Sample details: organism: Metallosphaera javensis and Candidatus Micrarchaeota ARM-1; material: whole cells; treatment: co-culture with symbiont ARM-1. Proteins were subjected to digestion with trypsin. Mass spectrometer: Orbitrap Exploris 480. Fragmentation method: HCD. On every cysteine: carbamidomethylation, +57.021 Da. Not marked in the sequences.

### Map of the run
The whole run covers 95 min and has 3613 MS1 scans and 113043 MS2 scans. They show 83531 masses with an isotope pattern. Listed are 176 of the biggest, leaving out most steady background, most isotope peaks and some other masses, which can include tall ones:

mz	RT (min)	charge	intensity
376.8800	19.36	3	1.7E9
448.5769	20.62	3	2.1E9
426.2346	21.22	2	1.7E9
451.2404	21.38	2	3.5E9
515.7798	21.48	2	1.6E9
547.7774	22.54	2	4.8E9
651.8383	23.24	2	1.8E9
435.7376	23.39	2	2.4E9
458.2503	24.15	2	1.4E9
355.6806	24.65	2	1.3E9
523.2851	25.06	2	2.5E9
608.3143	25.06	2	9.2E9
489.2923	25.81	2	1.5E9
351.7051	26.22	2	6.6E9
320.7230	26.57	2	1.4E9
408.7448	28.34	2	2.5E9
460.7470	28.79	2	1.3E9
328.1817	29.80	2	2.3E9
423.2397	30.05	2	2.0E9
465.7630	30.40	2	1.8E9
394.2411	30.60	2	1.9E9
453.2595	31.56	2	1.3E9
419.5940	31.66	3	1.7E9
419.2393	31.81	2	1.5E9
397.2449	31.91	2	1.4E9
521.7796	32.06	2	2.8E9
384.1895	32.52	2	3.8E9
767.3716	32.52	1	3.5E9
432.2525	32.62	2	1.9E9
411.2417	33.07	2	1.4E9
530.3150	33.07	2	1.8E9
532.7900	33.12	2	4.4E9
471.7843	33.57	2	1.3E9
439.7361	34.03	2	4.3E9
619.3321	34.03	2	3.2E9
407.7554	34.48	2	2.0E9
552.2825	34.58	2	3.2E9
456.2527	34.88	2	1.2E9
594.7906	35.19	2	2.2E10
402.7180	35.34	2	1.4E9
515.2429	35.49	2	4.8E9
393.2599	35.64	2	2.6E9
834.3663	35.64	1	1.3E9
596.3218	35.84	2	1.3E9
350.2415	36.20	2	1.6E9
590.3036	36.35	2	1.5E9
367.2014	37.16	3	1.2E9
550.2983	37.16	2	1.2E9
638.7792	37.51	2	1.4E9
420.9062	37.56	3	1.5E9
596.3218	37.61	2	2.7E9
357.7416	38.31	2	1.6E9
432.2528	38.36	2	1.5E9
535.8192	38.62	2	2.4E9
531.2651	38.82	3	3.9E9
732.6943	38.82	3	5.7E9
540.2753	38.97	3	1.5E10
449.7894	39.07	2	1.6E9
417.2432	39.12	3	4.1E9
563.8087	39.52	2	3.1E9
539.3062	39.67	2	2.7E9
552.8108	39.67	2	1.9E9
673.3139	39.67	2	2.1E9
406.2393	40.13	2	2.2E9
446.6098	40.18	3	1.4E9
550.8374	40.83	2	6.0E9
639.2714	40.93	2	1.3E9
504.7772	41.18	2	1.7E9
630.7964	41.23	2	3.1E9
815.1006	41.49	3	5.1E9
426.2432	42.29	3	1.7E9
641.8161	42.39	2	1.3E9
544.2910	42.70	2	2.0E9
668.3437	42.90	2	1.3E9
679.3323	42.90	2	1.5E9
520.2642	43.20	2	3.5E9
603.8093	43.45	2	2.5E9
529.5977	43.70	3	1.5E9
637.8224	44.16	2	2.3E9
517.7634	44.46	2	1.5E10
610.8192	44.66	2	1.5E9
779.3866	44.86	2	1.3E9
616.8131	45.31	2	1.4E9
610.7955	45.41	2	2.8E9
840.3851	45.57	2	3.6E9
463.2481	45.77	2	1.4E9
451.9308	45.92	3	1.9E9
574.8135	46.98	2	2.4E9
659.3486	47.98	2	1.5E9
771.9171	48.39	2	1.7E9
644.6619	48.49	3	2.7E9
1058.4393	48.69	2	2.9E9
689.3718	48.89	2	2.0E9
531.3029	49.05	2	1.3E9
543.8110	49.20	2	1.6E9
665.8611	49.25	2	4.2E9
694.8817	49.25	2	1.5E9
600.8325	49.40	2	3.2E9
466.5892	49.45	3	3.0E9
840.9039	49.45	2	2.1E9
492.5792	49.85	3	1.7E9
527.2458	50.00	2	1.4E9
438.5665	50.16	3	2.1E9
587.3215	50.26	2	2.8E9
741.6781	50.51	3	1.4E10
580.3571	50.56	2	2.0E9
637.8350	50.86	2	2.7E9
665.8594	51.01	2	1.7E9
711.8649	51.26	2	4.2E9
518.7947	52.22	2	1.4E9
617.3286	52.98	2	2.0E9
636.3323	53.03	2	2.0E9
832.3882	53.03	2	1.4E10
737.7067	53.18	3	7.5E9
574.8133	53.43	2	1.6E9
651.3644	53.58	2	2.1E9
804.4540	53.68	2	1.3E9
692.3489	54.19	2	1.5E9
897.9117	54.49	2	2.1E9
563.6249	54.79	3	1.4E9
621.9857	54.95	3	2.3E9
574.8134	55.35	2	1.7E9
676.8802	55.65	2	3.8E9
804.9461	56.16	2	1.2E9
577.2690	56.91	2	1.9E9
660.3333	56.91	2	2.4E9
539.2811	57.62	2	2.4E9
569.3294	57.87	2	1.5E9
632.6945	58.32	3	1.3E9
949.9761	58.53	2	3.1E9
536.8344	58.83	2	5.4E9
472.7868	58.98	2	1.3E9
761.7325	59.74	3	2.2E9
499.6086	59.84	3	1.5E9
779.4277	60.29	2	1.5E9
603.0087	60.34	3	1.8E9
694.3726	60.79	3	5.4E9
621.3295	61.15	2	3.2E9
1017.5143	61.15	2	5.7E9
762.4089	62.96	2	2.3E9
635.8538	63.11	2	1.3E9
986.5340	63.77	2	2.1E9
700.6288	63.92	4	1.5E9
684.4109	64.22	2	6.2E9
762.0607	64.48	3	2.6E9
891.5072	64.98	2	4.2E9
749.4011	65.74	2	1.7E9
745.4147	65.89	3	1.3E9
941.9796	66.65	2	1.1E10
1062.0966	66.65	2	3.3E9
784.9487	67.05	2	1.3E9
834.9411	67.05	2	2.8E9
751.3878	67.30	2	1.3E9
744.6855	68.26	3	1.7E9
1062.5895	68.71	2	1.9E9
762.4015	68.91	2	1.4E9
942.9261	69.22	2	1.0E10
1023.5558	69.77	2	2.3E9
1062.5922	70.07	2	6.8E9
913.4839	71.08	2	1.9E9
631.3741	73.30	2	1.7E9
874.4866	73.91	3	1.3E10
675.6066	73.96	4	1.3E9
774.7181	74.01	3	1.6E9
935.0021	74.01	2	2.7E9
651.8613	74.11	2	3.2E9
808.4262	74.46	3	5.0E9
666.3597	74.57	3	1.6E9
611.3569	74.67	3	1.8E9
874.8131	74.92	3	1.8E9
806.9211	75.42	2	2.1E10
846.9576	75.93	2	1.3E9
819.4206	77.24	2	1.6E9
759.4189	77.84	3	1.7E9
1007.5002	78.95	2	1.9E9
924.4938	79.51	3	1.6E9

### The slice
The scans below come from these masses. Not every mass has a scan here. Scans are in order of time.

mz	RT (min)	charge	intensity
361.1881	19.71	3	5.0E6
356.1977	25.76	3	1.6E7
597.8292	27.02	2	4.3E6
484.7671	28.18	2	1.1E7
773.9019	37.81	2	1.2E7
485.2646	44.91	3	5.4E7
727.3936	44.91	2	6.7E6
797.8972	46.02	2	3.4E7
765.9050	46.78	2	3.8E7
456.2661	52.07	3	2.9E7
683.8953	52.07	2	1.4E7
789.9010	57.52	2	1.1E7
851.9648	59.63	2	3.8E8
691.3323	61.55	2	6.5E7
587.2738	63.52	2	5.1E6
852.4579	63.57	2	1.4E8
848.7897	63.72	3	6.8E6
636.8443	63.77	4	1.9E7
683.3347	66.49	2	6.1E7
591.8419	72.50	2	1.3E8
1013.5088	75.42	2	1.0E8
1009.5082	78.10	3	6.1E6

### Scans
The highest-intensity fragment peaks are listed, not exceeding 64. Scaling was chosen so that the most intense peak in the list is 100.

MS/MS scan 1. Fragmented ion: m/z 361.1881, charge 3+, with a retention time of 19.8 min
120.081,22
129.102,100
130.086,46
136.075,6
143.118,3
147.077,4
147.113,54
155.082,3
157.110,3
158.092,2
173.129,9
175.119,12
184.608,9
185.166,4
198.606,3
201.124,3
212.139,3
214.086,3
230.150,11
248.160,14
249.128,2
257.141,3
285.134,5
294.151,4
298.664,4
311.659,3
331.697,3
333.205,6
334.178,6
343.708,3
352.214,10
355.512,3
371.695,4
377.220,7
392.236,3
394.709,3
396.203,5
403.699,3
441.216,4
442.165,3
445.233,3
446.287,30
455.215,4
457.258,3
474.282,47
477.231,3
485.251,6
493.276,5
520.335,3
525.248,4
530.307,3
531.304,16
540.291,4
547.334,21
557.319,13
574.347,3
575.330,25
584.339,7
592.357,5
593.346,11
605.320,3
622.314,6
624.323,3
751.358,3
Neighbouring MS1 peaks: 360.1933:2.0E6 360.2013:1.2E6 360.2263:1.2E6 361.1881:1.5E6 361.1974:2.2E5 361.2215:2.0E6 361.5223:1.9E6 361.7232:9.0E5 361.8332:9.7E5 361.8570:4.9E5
Assignment: KFHEVFM[+15.9949]K
Posterior probability: 99%
Peak labels: {"immonium F": 120.081, "y1-H2O": 129.102, "y1-NH3": 130.086, "y1": 147.113, "b3-NH3 2+": 198.606, "y2-CH4SO": 230.150, "y2": 294.151, "precursor-NH3 3+": 355.512, "y3-CH4SO": 377.220, "b6 2+": 394.709, "b3-NH3": 396.203, "y6 2+": 403.699, "y3": 441.216, "y7-CH4SO 2+": 445.233, "y7 2+": 477.231, "b4-NH3": 525.248, "y4": 540.291, "b5-NH3": 624.323}

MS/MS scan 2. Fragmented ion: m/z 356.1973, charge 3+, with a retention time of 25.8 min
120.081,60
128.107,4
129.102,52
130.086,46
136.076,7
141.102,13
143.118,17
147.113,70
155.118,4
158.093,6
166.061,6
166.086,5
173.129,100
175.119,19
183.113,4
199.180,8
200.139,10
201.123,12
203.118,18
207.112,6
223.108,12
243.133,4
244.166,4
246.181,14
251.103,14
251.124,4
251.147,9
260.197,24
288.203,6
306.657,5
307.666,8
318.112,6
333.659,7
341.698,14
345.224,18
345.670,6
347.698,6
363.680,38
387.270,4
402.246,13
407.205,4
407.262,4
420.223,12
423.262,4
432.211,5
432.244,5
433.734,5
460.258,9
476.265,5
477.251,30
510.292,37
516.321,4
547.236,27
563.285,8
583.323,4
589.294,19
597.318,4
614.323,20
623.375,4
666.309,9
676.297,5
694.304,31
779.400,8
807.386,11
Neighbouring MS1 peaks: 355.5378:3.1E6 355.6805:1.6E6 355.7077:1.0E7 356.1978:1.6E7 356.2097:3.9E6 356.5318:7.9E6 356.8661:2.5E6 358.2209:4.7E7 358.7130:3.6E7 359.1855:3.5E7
Assignment: no confident match

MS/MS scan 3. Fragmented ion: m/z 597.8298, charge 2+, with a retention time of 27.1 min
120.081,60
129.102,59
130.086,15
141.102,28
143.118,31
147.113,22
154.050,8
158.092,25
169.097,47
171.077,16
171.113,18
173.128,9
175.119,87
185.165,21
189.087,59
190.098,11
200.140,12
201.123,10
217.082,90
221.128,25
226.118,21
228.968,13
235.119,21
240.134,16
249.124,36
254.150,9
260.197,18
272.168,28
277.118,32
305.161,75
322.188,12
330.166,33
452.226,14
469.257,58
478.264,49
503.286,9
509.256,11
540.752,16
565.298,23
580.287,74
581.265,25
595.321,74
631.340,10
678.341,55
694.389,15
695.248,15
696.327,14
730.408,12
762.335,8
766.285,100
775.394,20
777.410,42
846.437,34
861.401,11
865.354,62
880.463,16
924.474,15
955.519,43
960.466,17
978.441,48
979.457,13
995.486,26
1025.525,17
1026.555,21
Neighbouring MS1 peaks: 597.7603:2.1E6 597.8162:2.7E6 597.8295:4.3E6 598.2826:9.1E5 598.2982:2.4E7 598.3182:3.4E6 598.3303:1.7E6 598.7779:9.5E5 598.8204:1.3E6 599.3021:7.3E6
Assignment: APAPQVQGADLK
Posterior probability: 90%
Peak labels: {"y1-H2O": 129.102, "y1-NH3": 130.086, "a2": 141.102, "y1": 147.113, "b2": 169.097, "b3": 240.134, "y2": 260.197, "y9-H2O 2+": 469.257, "y9 2+": 478.264, "y5": 503.286, "y6": 631.340, "y7": 730.408, "y9": 955.519, "y10": 1026.555}

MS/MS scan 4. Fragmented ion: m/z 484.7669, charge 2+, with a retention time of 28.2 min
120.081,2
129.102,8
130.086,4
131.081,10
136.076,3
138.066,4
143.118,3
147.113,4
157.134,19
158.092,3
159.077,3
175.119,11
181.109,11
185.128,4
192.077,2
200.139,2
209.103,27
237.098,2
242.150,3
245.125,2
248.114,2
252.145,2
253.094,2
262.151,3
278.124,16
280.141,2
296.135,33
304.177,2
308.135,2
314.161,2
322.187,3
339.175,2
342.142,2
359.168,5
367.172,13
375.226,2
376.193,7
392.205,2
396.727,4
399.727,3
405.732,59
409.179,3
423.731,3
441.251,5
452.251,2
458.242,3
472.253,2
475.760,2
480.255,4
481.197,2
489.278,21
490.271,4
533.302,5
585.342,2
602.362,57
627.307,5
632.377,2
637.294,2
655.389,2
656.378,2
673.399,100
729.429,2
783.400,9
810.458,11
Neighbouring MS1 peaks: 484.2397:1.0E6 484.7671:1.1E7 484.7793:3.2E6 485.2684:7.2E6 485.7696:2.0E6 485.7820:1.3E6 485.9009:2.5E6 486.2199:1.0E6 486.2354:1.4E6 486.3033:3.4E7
Assignment: SAHALLNSR
Posterior probability: 80%
Not ruled out: SAHAILNSR (20%)
Peak labels, assuming the first: {"a2": 131.081, "int. AL-CO": 157.134, "y1-NH3": 158.092, "b2": 159.077, "y1": 175.119, "int. AH-CO": 181.109, "int. AL": 185.128, "int. AH": 209.103, "y2-NH3": 245.125, "y2": 262.151, "b3-H2O": 278.124, "int. AHA": 280.141, "b3": 296.135, "int. HAL": 322.187, "a4": 339.175, "y3-NH3": 359.168, "b4": 367.172, "y3": 376.193, "y7-H2O 2+": 396.727, "y7 2+": 405.732, "y8 2+": 441.251, "y4-NH3": 472.253, "precursor-H2O 2+": 475.760, "b5": 480.255, "y4": 489.278, "y5": 602.362, "y6-H2O": 655.389, "y6-NH3": 656.378, "y6": 673.399, "y7": 810.458}

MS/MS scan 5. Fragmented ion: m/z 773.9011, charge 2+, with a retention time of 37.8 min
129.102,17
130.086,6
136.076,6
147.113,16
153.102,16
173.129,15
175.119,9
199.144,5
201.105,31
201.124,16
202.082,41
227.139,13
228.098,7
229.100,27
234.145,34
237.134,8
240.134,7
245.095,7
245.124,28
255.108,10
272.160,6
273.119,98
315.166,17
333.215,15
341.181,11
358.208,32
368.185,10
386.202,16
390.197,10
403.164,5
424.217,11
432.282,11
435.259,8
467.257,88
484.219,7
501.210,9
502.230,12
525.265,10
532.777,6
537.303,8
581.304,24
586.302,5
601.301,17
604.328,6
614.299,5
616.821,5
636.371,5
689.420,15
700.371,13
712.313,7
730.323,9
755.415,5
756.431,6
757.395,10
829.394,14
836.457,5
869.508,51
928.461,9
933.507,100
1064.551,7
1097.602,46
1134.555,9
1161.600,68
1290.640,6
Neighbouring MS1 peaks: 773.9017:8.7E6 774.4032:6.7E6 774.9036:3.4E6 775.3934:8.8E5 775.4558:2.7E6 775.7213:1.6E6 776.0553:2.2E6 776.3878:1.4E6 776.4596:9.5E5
Assignment: ISGGAPMPM[+15.9949]GTVVVSK
Posterior probability: 99%
Peak labels: {"y1-H2O": 129.102, "y1-NH3": 130.086, "y1": 147.113, "a2": 173.129, "int. VV": 199.144, "int. PM-CO": 201.105, "b2": 201.124, "int. SGG": 202.082, "int. PM": 229.100, "y2": 234.145, "b3-H2O": 240.134, "int. PM[+15.9949]": 245.095, "int. SGGA": 273.119, "b4": 315.166, "y3": 333.215, "a5": 358.208, "b5": 386.202, "int. PM[+15.9949]GT": 403.164, "y4": 432.282, "y9-CH4SO 2+": 435.259, "y9 2+": 467.257, "int. PM[+15.9949]GTV": 502.230, "y10 2+": 532.777, "y11 2+": 581.304, "a7": 586.302, "int. PM[+15.9949]GTVV": 601.301, "b7": 614.299, "y12 2+": 616.821, "y7": 689.420, "y8": 836.457, "y9-CH4SO": 869.508, "y9": 933.507, "y10": 1064.551, "y11-CH4SO": 1097.602, "y11": 1161.600}

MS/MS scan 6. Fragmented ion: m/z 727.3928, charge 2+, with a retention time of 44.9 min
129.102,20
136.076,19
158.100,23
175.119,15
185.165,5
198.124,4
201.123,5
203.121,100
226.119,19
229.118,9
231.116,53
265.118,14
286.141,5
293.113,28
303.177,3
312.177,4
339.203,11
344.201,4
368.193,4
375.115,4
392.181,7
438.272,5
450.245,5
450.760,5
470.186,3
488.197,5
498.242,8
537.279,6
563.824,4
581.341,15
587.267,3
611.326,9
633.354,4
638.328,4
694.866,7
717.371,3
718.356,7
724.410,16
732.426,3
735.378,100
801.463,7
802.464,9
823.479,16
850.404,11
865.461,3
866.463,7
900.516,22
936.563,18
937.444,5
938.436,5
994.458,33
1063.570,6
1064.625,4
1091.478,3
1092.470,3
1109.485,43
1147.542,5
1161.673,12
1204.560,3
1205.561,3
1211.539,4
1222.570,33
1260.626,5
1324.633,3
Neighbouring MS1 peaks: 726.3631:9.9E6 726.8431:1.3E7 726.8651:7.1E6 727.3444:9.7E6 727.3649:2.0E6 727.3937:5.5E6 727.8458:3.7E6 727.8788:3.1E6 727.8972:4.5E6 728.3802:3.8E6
Assignment: YEPQLVILGEHR
Posterior probability: 99%
Peak labels: {"immonium Y": 136.076, "y1": 175.119, "a2": 265.118, "b2": 293.113, "y2": 312.177, "int. PQL": 339.203, "int. PQLV": 438.272, "y4": 498.242, "y10 2+": 581.341, "y5": 611.326, "y6": 724.410, "y7": 823.479, "y8": 936.563, "y9": 1064.625, "y10": 1161.673}

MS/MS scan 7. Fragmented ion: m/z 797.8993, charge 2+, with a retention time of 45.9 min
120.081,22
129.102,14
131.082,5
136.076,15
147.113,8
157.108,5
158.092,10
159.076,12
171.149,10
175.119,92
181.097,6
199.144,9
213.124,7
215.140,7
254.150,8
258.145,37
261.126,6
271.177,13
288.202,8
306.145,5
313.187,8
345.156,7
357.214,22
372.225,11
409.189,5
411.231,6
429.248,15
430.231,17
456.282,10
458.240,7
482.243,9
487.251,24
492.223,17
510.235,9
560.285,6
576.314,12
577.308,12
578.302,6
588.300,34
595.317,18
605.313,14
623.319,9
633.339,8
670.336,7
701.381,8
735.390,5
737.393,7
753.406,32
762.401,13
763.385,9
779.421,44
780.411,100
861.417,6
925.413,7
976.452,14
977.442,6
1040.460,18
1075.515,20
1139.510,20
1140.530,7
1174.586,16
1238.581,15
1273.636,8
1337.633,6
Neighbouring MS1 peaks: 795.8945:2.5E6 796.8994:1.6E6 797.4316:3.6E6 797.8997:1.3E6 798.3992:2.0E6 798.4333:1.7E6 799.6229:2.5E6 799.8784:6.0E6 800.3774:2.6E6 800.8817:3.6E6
Assignment: SAVVVVDM[+15.9949]QNDFVR
Posterior probability: 99%
Peak labels: {"immonium F": 120.081, "a2": 131.082, "y1-H2O": 157.108, "y1-NH3": 158.092, "b2": 159.076, "y1": 175.119, "b3": 258.145, "b4": 357.214, "b5": 456.282, "y7-CH4SO": 861.417, "y7": 925.413, "y8-CH4SO": 976.452, "y8": 1040.460, "y9-CH4SO": 1075.515, "y9": 1139.510, "y10-CH4SO": 1174.586, "y10": 1238.581, "y11": 1337.633}

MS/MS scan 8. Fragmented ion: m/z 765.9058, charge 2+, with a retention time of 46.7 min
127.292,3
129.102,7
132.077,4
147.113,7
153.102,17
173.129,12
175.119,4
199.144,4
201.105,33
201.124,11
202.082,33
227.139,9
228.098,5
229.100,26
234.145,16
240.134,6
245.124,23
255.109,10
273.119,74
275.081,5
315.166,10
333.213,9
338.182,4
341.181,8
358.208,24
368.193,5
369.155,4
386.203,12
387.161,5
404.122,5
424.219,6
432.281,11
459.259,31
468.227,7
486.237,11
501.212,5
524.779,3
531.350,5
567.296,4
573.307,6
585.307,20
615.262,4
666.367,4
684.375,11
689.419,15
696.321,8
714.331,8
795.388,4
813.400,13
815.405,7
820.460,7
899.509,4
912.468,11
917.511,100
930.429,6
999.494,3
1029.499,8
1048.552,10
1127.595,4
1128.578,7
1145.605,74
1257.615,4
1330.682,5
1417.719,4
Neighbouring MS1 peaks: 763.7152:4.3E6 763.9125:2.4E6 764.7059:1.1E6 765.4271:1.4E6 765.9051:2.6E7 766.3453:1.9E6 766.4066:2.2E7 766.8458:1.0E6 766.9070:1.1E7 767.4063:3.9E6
Relative to scan 5, this peptide measures about 15.99 Da lighter. The peaks in common include scan 5's b2, b4, b5, y1, y2, y3, y4 and y7. Shifted by that mass, divided by the ion's charge: that scan's y8 to 820.460, y9 to 917.511, y9 2+ to 459.259, y10 to 1048.552, y10 2+ to 524.779.
Assignment: ISGGAPMPMGTVVVSK
Posterior probability: 99%
Peak labels: {"y1-H2O": 129.102, "y1": 147.113, "a2": 173.129, "int. VV": 199.144, "int. PM-CO": 201.105, "b2": 201.124, "int. SGG": 202.082, "int. PM": 229.100, "y2": 234.145, "b3-H2O": 240.134, "int. SGGA": 273.119, "b4": 315.166, "y3": 333.213, "a5": 358.208, "b5-H2O": 368.193, "b5": 386.203, "y4": 432.281, "y9 2+": 459.259, "int. PMGTV": 486.237, "y10 2+": 524.779, "y5": 531.350, "y11 2+": 573.307, "int. PMGTVV": 585.307, "int. PMPMGT": 615.262, "y7": 689.419, "y8": 820.460, "y9-H2O": 899.509, "y9": 917.511, "y10": 1048.552, "y11-H2O": 1127.595, "y11-NH3": 1128.578, "y11": 1145.605, "y14": 1330.682, "y15": 1417.719}

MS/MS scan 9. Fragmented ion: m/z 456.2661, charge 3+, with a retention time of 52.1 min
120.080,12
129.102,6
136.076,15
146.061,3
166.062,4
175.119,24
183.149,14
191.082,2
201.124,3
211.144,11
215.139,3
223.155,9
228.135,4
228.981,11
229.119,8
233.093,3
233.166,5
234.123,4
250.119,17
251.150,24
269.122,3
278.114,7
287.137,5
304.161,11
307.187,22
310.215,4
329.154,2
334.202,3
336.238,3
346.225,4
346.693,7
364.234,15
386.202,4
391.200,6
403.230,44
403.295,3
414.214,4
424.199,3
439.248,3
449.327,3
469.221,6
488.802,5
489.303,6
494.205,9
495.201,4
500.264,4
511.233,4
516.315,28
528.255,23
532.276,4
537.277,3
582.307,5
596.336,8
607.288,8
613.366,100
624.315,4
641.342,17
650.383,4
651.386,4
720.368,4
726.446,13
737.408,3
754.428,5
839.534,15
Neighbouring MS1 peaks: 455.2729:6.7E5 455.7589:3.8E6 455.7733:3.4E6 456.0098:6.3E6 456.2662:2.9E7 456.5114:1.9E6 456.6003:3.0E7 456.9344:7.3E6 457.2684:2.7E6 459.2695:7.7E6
Assignment: NYIHLIPLVER
Posterior probability: 99%
Peak labels: {"immonium Y": 136.076, "y1": 175.119, "int. IP-CO": 183.149, "int. VE-CO": 201.124, "int. IP": 211.144, "int. IH-CO": 223.155, "int. VE": 229.119, "a2": 250.119, "int. IH": 251.150, "b2": 278.114, "y2-NH3": 287.137, "y2": 304.161, "y5 2+": 307.187, "int. PLV": 310.215, "int. IHL": 364.234, "y3-NH3": 386.202, "b3": 391.200, "y3": 403.230, "int. YIH": 414.214, "y8 2+": 488.802, "y8 2+ isotope": 489.303, "a4": 500.264, "b4-NH3": 511.233, "y4": 516.315, "b4": 528.255, "y5-NH3": 596.336, "y5": 613.366, "b5-NH3": 624.315, "b5": 641.342, "y6": 726.446, "b6-NH3": 737.408, "b6": 754.428, "y7": 839.534}

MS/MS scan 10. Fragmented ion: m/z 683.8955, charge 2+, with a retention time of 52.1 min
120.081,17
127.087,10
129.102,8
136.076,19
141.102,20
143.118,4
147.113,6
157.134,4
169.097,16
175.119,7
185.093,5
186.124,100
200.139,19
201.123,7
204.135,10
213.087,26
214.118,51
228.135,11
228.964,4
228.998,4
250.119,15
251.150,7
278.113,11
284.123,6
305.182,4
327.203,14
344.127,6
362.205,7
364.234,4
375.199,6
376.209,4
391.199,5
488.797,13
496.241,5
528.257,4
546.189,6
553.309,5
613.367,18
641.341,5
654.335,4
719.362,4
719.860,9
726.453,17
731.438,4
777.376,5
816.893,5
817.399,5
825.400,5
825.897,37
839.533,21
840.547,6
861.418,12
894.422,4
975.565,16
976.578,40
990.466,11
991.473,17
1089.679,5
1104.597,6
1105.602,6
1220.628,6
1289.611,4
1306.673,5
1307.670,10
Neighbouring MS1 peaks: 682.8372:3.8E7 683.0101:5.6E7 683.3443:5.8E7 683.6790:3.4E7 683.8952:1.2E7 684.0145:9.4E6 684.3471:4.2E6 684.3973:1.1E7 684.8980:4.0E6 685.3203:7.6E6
The same neutral mass as scan 9, at another charge and at about the same time. The peaks in common include scan 9's b3, b4, b5, y1, y5, y6, y7 and y8 2+.
Assignment: NYIHLIPLVER
Posterior probability: 99%
Peak labels: {"immonium Y": 136.076, "y1": 175.119, "a2": 250.119, "b2": 278.113, "int. IHL": 364.234, "b3": 391.199, "y8 2+": 488.797, "b4": 528.257, "y5": 613.367, "b5": 641.341, "y6": 726.453, "y7": 839.533, "y9": 1089.679}

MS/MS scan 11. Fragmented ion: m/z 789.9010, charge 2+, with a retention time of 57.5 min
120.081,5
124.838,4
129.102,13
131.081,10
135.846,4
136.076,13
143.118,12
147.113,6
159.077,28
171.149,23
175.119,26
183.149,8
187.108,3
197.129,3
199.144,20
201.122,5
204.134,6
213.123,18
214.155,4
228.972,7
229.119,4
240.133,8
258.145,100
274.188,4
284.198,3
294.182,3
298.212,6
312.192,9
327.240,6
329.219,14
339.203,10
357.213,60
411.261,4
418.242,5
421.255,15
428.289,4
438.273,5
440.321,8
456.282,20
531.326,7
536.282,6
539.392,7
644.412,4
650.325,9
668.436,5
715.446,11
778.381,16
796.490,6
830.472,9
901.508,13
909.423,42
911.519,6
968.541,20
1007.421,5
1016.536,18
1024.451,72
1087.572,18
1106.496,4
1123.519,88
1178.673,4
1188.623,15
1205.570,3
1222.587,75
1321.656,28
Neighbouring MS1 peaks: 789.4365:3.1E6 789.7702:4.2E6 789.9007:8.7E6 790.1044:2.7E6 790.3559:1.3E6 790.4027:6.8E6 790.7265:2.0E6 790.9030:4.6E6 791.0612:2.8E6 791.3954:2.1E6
Compared with scan 7, this peptide measures about 16.00 Da lighter. The peaks in common include that scan's b2, b3, b4, b5 and y1. Shifted by that mass: scan 7's y7 to 909.423, y8 to 1024.451, y9 to 1123.519, y10 to 1222.587, y11 to 1321.656.
Assignment: SAVVVVDMQNDFVR
Posterior probability: 99%
Peak labels: {"immonium F": 120.081, "a2": 131.081, "b2": 159.077, "int. VV-CO": 171.149, "y1": 175.119, "int. VV": 199.144, "b3-H2O": 240.133, "b3": 258.145, "y2": 274.188, "int. VVV": 298.212, "a4": 329.219, "b4-H2O": 339.203, "b4": 357.213, "y3": 421.255, "a5": 428.289, "b5-H2O": 438.273, "b5": 456.282, "y4": 536.282, "y5": 650.325, "y6": 778.381, "y7": 909.423, "y8-NH3": 1007.421, "y8": 1024.451, "y9-NH3": 1106.496, "y9": 1123.519, "y10-NH3": 1205.570, "y10": 1222.587, "y11": 1321.656}

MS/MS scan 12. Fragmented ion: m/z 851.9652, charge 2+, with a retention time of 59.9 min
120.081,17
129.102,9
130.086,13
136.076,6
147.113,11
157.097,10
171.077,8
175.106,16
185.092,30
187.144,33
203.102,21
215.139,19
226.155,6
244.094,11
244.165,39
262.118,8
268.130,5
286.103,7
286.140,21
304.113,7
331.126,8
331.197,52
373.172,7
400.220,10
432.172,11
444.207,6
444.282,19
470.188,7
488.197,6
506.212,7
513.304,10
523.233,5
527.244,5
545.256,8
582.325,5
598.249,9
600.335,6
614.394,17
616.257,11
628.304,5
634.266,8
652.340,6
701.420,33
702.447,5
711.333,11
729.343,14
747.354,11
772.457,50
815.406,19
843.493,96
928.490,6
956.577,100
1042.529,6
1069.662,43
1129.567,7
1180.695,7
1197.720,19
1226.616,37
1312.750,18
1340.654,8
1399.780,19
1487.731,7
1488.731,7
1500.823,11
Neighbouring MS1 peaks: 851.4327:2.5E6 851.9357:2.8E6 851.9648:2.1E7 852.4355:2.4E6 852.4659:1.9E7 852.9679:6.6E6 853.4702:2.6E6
Assignment: TTTSDQLLAASGIISPK
Posterior probability: 99%
Peak labels: {"y1-H2O": 129.102, "y1-NH3": 130.086, "y1": 147.113, "a2": 175.106, "b2-H2O": 185.092, "b2": 203.102, "y2-H2O": 226.155, "int. DQ": 244.094, "y2": 244.165, "int. TSD-H2O": 286.103, "b3-H2O": 286.140, "int. TSD": 304.113, "int. SDQ": 331.126, "y3": 331.197, "b4-H2O": 373.172, "int. TSDQ": 432.172, "int. SDQL": 444.207, "y4": 444.282, "b5-H2O": 488.197, "b5": 506.212, "y6": 614.394, "b6-H2O": 616.257, "b6": 634.266, "y7": 701.420, "b7-H2O": 729.343, "b7": 747.354, "y8": 772.457, "y9": 843.493, "y10": 956.577, "y11": 1069.662, "y12-NH3": 1180.695, "y12": 1197.720, "y13": 1312.750, "y14": 1399.780, "y15": 1500.823}

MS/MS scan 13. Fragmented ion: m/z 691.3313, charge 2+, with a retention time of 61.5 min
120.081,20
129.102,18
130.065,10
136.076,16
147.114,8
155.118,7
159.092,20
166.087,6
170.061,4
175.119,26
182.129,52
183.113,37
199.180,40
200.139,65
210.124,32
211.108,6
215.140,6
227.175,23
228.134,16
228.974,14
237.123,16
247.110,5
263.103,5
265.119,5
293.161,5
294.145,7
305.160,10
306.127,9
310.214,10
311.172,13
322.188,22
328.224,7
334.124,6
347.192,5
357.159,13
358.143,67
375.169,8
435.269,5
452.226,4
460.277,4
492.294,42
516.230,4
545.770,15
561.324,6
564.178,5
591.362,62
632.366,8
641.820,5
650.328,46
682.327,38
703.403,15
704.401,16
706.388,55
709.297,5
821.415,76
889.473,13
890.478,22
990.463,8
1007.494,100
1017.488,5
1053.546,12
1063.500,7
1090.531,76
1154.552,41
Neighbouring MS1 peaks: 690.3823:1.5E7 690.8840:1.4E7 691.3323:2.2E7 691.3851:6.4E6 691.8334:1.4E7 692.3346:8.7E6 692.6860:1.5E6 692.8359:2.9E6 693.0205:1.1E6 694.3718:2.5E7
Assignment: QVM[+15.9949]WDDVGIFR
Posterior probability: 99%
Peak labels: {"immonium F": 120.081, "immonium W": 159.092, "y1": 175.119, "a2": 200.139, "b2-H2O": 210.124, "b2-NH3": 211.108, "b2": 228.134, "int. VM[+15.9949]": 247.110, "y2-NH3": 305.160, "int. M[+15.9949]W-CO": 306.127, "b3-CH4SO": 311.172, "y2": 322.188, "int. M[+15.9949]W": 334.124, "b3-H2O": 357.159, "b3-NH3": 358.143, "b3": 375.169, "y3": 435.269, "y4": 492.294, "int. M[+15.9949]WDD": 564.178, "y5": 591.362, "precursor-H2O 2+": 682.327, "y6": 706.388, "y7": 821.415, "y8-NH3": 990.463, "y8": 1007.494, "y9-CH4SO": 1090.531}
Further peaks fit a co-eluting peptide: LLTYWAATLAEK [z=2] - y1 147.114, b2 227.175, b3 328.224, y3 347.192, y4 460.277, y5 561.324, y6 632.366, y7 703.403, y8 889.473

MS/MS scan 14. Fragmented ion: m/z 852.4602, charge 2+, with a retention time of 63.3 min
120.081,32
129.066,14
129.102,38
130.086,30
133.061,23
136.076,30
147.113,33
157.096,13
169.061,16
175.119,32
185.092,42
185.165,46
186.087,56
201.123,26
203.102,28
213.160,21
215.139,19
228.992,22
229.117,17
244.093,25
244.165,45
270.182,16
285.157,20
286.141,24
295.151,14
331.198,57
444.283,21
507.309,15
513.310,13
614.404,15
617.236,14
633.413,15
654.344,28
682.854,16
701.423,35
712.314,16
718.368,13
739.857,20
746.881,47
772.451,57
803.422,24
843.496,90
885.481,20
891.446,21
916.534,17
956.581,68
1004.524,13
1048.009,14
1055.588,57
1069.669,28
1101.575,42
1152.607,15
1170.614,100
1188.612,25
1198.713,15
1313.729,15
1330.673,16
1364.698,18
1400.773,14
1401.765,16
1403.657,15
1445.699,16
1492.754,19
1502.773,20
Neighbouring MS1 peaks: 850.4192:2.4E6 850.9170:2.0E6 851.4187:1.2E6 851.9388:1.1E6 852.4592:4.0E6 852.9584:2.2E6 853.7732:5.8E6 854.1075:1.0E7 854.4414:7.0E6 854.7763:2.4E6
Relative to scan 12, the neutral mass is about 0.99 Da heavier. The peaks in common include that scan's y2, y3, y4, y7, y8, y9, y10 and y11. Moved by the same mass: scan 12's y12 to 1198.713, y13 to 1313.729, y14 to 1400.773.
Assignment: TTTSDQ[+0.9840]LLAASGIISPK
Posterior probability: 99%
Peak labels: {"y1-H2O": 129.102, "y1-NH3": 130.086, "y1": 147.113, "b2-H2O": 185.092, "b2": 203.102, "y2": 244.165, "b3-H2O": 286.141, "y3": 331.198, "y4": 444.283, "b6-H2O": 617.236, "y7": 701.423, "y8": 772.451, "y9": 843.496, "y10": 956.581, "y11": 1069.669, "y12": 1198.713, "y13": 1313.729, "y14": 1400.773, "y14 isotope": 1401.765}

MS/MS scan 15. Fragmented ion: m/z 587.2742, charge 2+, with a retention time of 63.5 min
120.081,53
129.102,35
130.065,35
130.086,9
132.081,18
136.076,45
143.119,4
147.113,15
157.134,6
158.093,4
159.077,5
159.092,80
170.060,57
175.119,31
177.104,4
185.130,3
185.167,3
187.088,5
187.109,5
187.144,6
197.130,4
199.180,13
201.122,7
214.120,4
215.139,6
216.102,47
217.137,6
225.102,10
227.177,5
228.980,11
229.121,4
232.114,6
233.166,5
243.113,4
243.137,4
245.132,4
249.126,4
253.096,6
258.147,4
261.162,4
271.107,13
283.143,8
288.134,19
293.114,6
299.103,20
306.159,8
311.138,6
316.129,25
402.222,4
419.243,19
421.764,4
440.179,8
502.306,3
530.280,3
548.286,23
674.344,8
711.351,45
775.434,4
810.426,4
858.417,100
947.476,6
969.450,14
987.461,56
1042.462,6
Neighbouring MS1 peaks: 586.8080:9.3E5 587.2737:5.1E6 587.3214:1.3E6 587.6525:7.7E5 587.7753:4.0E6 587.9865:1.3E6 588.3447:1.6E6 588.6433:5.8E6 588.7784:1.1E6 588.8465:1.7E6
Assignment: WEFYEIMR
Posterior probability: 99%
Peak labels: {"immonium F": 120.081, "immonium Y": 136.076, "y1-NH3": 158.093, "immonium W": 159.092, "y1": 175.119, "int. IM-CO": 217.137, "int. IM": 245.132, "int. FY-CO": 283.143, "a2": 288.134, "int. YE": 293.114, "y2": 306.159, "int. FY": 311.138, "b2": 316.129, "y3": 419.243, "int. EFY": 440.179, "y4-H2O": 530.280, "y4": 548.286, "y5": 711.351, "y6": 858.417, "y7-H2O": 969.450, "y7": 987.461}

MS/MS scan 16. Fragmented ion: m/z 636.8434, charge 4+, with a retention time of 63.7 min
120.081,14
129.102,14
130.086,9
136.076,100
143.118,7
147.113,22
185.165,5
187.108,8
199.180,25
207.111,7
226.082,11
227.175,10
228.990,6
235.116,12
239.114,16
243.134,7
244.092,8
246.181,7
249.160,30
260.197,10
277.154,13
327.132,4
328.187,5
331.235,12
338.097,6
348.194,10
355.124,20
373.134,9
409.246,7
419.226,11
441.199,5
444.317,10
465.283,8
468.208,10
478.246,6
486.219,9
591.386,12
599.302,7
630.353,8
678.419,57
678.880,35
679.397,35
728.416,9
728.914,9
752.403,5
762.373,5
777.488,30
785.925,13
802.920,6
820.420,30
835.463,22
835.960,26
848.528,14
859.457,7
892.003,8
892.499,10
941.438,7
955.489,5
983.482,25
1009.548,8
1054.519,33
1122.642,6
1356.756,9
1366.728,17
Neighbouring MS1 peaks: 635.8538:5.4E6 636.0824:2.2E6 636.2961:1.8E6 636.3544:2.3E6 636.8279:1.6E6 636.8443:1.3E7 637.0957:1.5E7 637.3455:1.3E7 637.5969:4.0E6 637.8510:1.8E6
Assignment: ENELIYIVDVPHLK[+14.0157]EETVYVK
Posterior probability: 55%
Not ruled out: ENELIYIVDVPHLKE[+14.0157]ETVYVK (20%); ENELIYIVDVPHLKEE[+14.0157]TVYVK (15%)
Peak labels, assuming the first: {"y1-H2O": 129.102, "y1-NH3": 130.086, "immonium Y": 136.076, "y1": 147.113, "b2-H2O": 226.082, "b2": 244.092, "y2": 246.181, "int. IVD": 328.187, "b3-H2O": 355.124, "b3": 373.134, "y3": 409.246, "b4-H2O": 468.208, "b4": 486.219, "b5": 599.302, "y10 2+": 630.353, "y11 2+": 678.880, "y12 2+": 728.416, "y12 2+ isotope": 728.914, "b6": 762.373, "y13 2+": 785.925, "y14 2+": 835.463, "y14 2+ isotope": 835.960, "y15 2+": 892.003, "y15 2+ isotope": 892.499, "y8": 1009.548, "y9": 1122.642, "y11": 1356.756}

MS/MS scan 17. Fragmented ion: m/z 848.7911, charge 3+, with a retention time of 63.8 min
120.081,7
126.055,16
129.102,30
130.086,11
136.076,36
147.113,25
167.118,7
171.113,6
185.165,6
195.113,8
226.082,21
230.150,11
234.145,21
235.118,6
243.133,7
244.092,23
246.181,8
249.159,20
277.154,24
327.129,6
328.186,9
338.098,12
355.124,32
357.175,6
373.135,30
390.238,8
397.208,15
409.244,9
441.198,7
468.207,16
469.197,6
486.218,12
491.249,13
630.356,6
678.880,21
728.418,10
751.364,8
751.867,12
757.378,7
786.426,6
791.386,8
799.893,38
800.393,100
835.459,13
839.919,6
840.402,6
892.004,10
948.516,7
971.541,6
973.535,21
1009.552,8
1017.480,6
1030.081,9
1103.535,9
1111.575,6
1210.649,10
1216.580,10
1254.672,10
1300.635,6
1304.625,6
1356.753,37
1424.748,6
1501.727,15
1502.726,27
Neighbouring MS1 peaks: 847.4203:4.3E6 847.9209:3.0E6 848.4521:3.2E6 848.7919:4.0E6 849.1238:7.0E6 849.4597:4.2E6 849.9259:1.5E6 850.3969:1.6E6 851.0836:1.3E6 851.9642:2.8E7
Assignment: ENELIYIVDVPHLK[+14.0157]EETVYVK
Posterior probability: 55%
Not ruled out: ENELIYIVDVPHLKE[+14.0157]ETVYVK (20%); ENELIYIVDVPHLKEE[+14.0157]TVYVK (15%)
Peak labels, assuming the first: {"y1-H2O": 129.102, "y1-NH3": 130.086, "immonium Y": 136.076, "y1": 147.113, "b2-H2O": 226.082, "b2": 244.092, "y2": 246.181, "int. IVD": 328.186, "b3-H2O": 355.124, "int. NEL": 357.175, "b3": 373.135, "int. LIY": 390.238, "y3": 409.244, "b4-H2O": 468.207, "b4-NH3": 469.197, "b4": 486.218, "int. YIVD": 491.249, "y10 2+": 630.356, "y11 2+": 678.880, "y12 2+": 728.418, "y14 2+": 835.459, "y15 2+": 892.004, "y16 2+": 973.535, "y8": 1009.552, "y17 2+": 1030.081, "y11": 1356.753}

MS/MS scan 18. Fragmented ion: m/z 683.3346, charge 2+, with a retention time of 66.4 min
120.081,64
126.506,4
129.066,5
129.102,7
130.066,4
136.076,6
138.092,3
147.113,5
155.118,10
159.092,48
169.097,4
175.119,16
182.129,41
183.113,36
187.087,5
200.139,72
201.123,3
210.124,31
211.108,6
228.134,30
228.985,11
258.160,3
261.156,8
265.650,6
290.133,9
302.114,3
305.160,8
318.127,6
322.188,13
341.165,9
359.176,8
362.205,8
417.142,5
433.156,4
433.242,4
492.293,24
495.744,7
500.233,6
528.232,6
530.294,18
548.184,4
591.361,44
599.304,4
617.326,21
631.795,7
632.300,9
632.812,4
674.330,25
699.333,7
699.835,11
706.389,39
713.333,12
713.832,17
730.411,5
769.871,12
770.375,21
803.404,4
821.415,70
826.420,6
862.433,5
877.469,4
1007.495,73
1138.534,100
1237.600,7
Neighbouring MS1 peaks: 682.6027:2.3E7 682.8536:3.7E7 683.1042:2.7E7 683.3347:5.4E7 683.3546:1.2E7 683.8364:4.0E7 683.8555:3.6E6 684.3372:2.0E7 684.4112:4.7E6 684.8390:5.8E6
Relative to scan 13, the neutral mass is about 15.99 Da lighter. Recurring here: scan 13's b2, y1, y2, y4, y5, y6, y7 and y8. Moved by the same mass: that scan's b3 to 359.176.
Assignment: QVMWDDVGIFR
Posterior probability: 99%
Peak labels: {"immonium F": 120.081, "immonium W": 159.092, "y1": 175.119, "a2": 200.139, "b2-H2O": 210.124, "b2-NH3": 211.108, "b2": 228.134, "int. MW-CO": 290.133, "int. WD": 302.114, "y2-NH3": 305.160, "int. MW": 318.127, "y2": 322.188, "b3-H2O": 341.165, "b3": 359.176, "int. WDD": 417.142, "int. MWD": 433.156, "y4": 492.293, "b4-NH3": 528.232, "int. MWDD": 548.184, "y5": 591.361, "precursor-H2O 2+": 674.330, "y6": 706.389, "y7-H2O": 803.404, "y7": 821.415, "y8": 1007.495, "y9": 1138.534, "y10": 1237.600}
Further peaks fit a co-eluting peptide: AGFDGIELHGAHGYLIAQFLSPATNK [z=4] - b2 129.066, y1 147.113, y2 261.156, y3 362.205, y4 433.242, y5 530.294, y6 617.326, y7 730.411

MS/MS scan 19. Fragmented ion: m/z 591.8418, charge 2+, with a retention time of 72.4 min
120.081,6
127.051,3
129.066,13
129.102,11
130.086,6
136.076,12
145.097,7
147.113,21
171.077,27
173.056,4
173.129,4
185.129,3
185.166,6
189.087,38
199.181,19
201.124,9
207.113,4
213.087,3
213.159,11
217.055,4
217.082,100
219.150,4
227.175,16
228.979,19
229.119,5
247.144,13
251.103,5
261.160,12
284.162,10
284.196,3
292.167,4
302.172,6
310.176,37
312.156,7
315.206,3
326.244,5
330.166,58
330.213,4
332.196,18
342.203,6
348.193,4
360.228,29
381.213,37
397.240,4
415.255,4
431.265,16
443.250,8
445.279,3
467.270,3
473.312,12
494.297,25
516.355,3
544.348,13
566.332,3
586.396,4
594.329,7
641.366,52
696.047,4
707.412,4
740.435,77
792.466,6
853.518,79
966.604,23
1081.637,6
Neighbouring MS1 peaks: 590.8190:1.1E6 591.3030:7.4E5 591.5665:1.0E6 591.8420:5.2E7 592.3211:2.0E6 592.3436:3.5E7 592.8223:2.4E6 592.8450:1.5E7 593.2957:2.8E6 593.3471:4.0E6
Assignment: TDILVFLAYK
Posterior probability: 99%
Peak labels: {"immonium F": 120.081, "y1-H2O": 129.102, "y1-NH3": 130.086, "immonium Y": 136.076, "y1": 147.113, "int. LA": 185.129, "int. LV-CO": 185.166, "a2": 189.087, "int. IL-CO": 199.181, "int. DI-CO": 201.124, "int. LV": 213.159, "b2": 217.082, "int. VF-CO": 219.150, "int. IL": 227.175, "int. DI": 229.119, "int. VF": 247.144, "int. FL": 261.160, "y2-H2O": 292.167, "a3": 302.172, "y2": 310.176, "b3-H2O": 312.156, "int. ILV": 326.244, "b3": 330.166, "int. FLA": 332.196, "int. DIL": 342.203, "int. LAY": 348.193, "int. LVF": 360.228, "y3": 381.213, "a4": 415.255, "int. VFLA": 431.265, "b4": 443.250, "int. ILVF": 473.312, "y4": 494.297, "y5": 641.366, "y6": 740.435, "y7": 853.518, "y8": 966.604, "y9": 1081.637}

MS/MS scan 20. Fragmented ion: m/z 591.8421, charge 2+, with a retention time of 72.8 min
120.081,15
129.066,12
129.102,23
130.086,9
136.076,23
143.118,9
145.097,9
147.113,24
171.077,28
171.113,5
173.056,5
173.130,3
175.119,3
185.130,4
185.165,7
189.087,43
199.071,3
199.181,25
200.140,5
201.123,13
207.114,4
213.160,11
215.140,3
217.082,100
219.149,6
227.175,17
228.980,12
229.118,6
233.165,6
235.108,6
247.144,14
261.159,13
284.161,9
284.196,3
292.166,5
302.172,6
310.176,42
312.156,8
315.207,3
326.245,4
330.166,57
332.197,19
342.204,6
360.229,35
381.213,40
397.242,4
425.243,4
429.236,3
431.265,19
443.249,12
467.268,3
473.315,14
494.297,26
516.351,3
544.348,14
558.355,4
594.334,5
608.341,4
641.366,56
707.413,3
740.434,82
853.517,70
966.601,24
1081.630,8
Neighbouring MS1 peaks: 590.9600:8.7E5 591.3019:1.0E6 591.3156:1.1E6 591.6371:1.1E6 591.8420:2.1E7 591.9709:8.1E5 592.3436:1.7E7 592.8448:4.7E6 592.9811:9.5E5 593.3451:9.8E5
Same precursor as scan 19 and at about the same time. Recurring here: scan 19's y2, y3, y4, y5, y6, y7, y8 and y9.
Assignment: TDILVFLAYK
Posterior probability: 99%
Peak labels: {"immonium F": 120.081, "y1-H2O": 129.102, "y1-NH3": 130.086, "immonium Y": 136.076, "y1": 147.113, "int. LA": 185.130, "int. LV-CO": 185.165, "a2": 189.087, "b2-H2O": 199.071, "int. IL-CO": 199.181, "int. DI-CO": 201.123, "int. AY-CO": 207.114, "int. LV": 213.160, "b2": 217.082, "int. VF-CO": 219.149, "int. IL": 227.175, "int. DI": 229.118, "int. FL-CO": 233.165, "int. AY": 235.108, "int. VF": 247.144, "int. FL": 261.159, "y2-H2O": 292.166, "a3": 302.172, "y2": 310.176, "b3-H2O": 312.156, "int. ILV": 326.245, "b3": 330.166, "int. FLA": 332.197, "int. DIL": 342.204, "int. LVF": 360.229, "y3": 381.213, "b4-H2O": 425.243, "int. VFLA": 431.265, "b4": 443.249, "int. ILVF": 473.315, "y4": 494.297, "y5": 641.366, "y6": 740.434, "y7": 853.517, "y8": 966.601, "y9": 1081.630}

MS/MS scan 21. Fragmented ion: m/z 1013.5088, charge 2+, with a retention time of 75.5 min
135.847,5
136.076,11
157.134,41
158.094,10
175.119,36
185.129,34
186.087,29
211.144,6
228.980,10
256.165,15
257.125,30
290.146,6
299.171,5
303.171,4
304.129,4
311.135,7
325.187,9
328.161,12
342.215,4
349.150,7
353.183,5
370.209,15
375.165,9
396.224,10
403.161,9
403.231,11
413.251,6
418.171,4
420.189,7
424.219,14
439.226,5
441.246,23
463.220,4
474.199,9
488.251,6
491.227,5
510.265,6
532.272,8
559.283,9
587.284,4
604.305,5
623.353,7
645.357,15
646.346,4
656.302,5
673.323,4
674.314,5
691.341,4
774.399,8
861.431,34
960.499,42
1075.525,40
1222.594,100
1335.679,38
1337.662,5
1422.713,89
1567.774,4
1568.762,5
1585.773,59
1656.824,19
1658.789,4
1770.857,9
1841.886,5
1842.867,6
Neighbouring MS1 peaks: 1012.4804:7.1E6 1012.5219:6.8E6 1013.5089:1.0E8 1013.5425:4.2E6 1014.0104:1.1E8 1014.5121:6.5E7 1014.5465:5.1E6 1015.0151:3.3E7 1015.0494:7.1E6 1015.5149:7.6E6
Assignment: unknown

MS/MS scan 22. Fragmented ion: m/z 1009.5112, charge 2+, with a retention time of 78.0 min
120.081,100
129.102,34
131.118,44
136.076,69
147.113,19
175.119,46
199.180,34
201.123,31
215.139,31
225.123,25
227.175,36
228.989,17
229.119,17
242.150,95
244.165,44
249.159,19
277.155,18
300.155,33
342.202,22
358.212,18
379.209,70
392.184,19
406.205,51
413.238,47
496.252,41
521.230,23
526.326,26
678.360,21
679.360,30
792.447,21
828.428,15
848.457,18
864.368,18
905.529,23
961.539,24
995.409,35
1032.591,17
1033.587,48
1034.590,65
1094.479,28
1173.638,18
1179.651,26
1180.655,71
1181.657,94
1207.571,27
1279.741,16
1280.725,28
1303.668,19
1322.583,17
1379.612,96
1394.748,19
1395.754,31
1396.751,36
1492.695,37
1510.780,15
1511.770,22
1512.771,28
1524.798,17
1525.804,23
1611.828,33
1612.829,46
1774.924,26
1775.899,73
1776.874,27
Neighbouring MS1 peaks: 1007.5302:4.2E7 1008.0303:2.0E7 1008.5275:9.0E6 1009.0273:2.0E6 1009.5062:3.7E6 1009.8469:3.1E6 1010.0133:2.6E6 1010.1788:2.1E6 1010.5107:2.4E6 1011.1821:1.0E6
Assignment: not identified

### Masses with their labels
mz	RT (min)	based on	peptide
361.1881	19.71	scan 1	KFHEVFM[+15.9949]K
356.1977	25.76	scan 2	unassigned
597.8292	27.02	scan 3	APAPQVQGADLK
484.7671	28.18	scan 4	SAHALLNSR (I or L uncertain)
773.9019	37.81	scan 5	ISGGAPMPM[+15.9949]GTVVVSK
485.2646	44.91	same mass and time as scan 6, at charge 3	YEPQLVILGEHR
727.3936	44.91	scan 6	YEPQLVILGEHR
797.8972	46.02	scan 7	SAVVVVDM[+15.9949]QNDFVR
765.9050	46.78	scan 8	ISGGAPMPMGTVVVSK
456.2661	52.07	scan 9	NYIHLIPLVER
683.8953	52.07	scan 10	NYIHLIPLVER
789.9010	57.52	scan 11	SAVVVVDMQNDFVR
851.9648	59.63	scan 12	TTTSDQLLAASGIISPK
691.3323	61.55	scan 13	QVM[+15.9949]WDDVGIFR
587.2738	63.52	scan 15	WEFYEIMR
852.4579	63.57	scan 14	TTTSDQ[+0.9840]LLAASGIISPK
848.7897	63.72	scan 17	ENELIYIVDVPHLK[+14.0157]EETVYVK (site uncertain)
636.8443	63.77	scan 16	ENELIYIVDVPHLK[+14.0157]EETVYVK (site uncertain)
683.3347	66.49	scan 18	QVMWDDVGIFR
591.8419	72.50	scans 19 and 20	TDILVFLAYK
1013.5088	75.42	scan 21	unassigned
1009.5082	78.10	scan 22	unassigned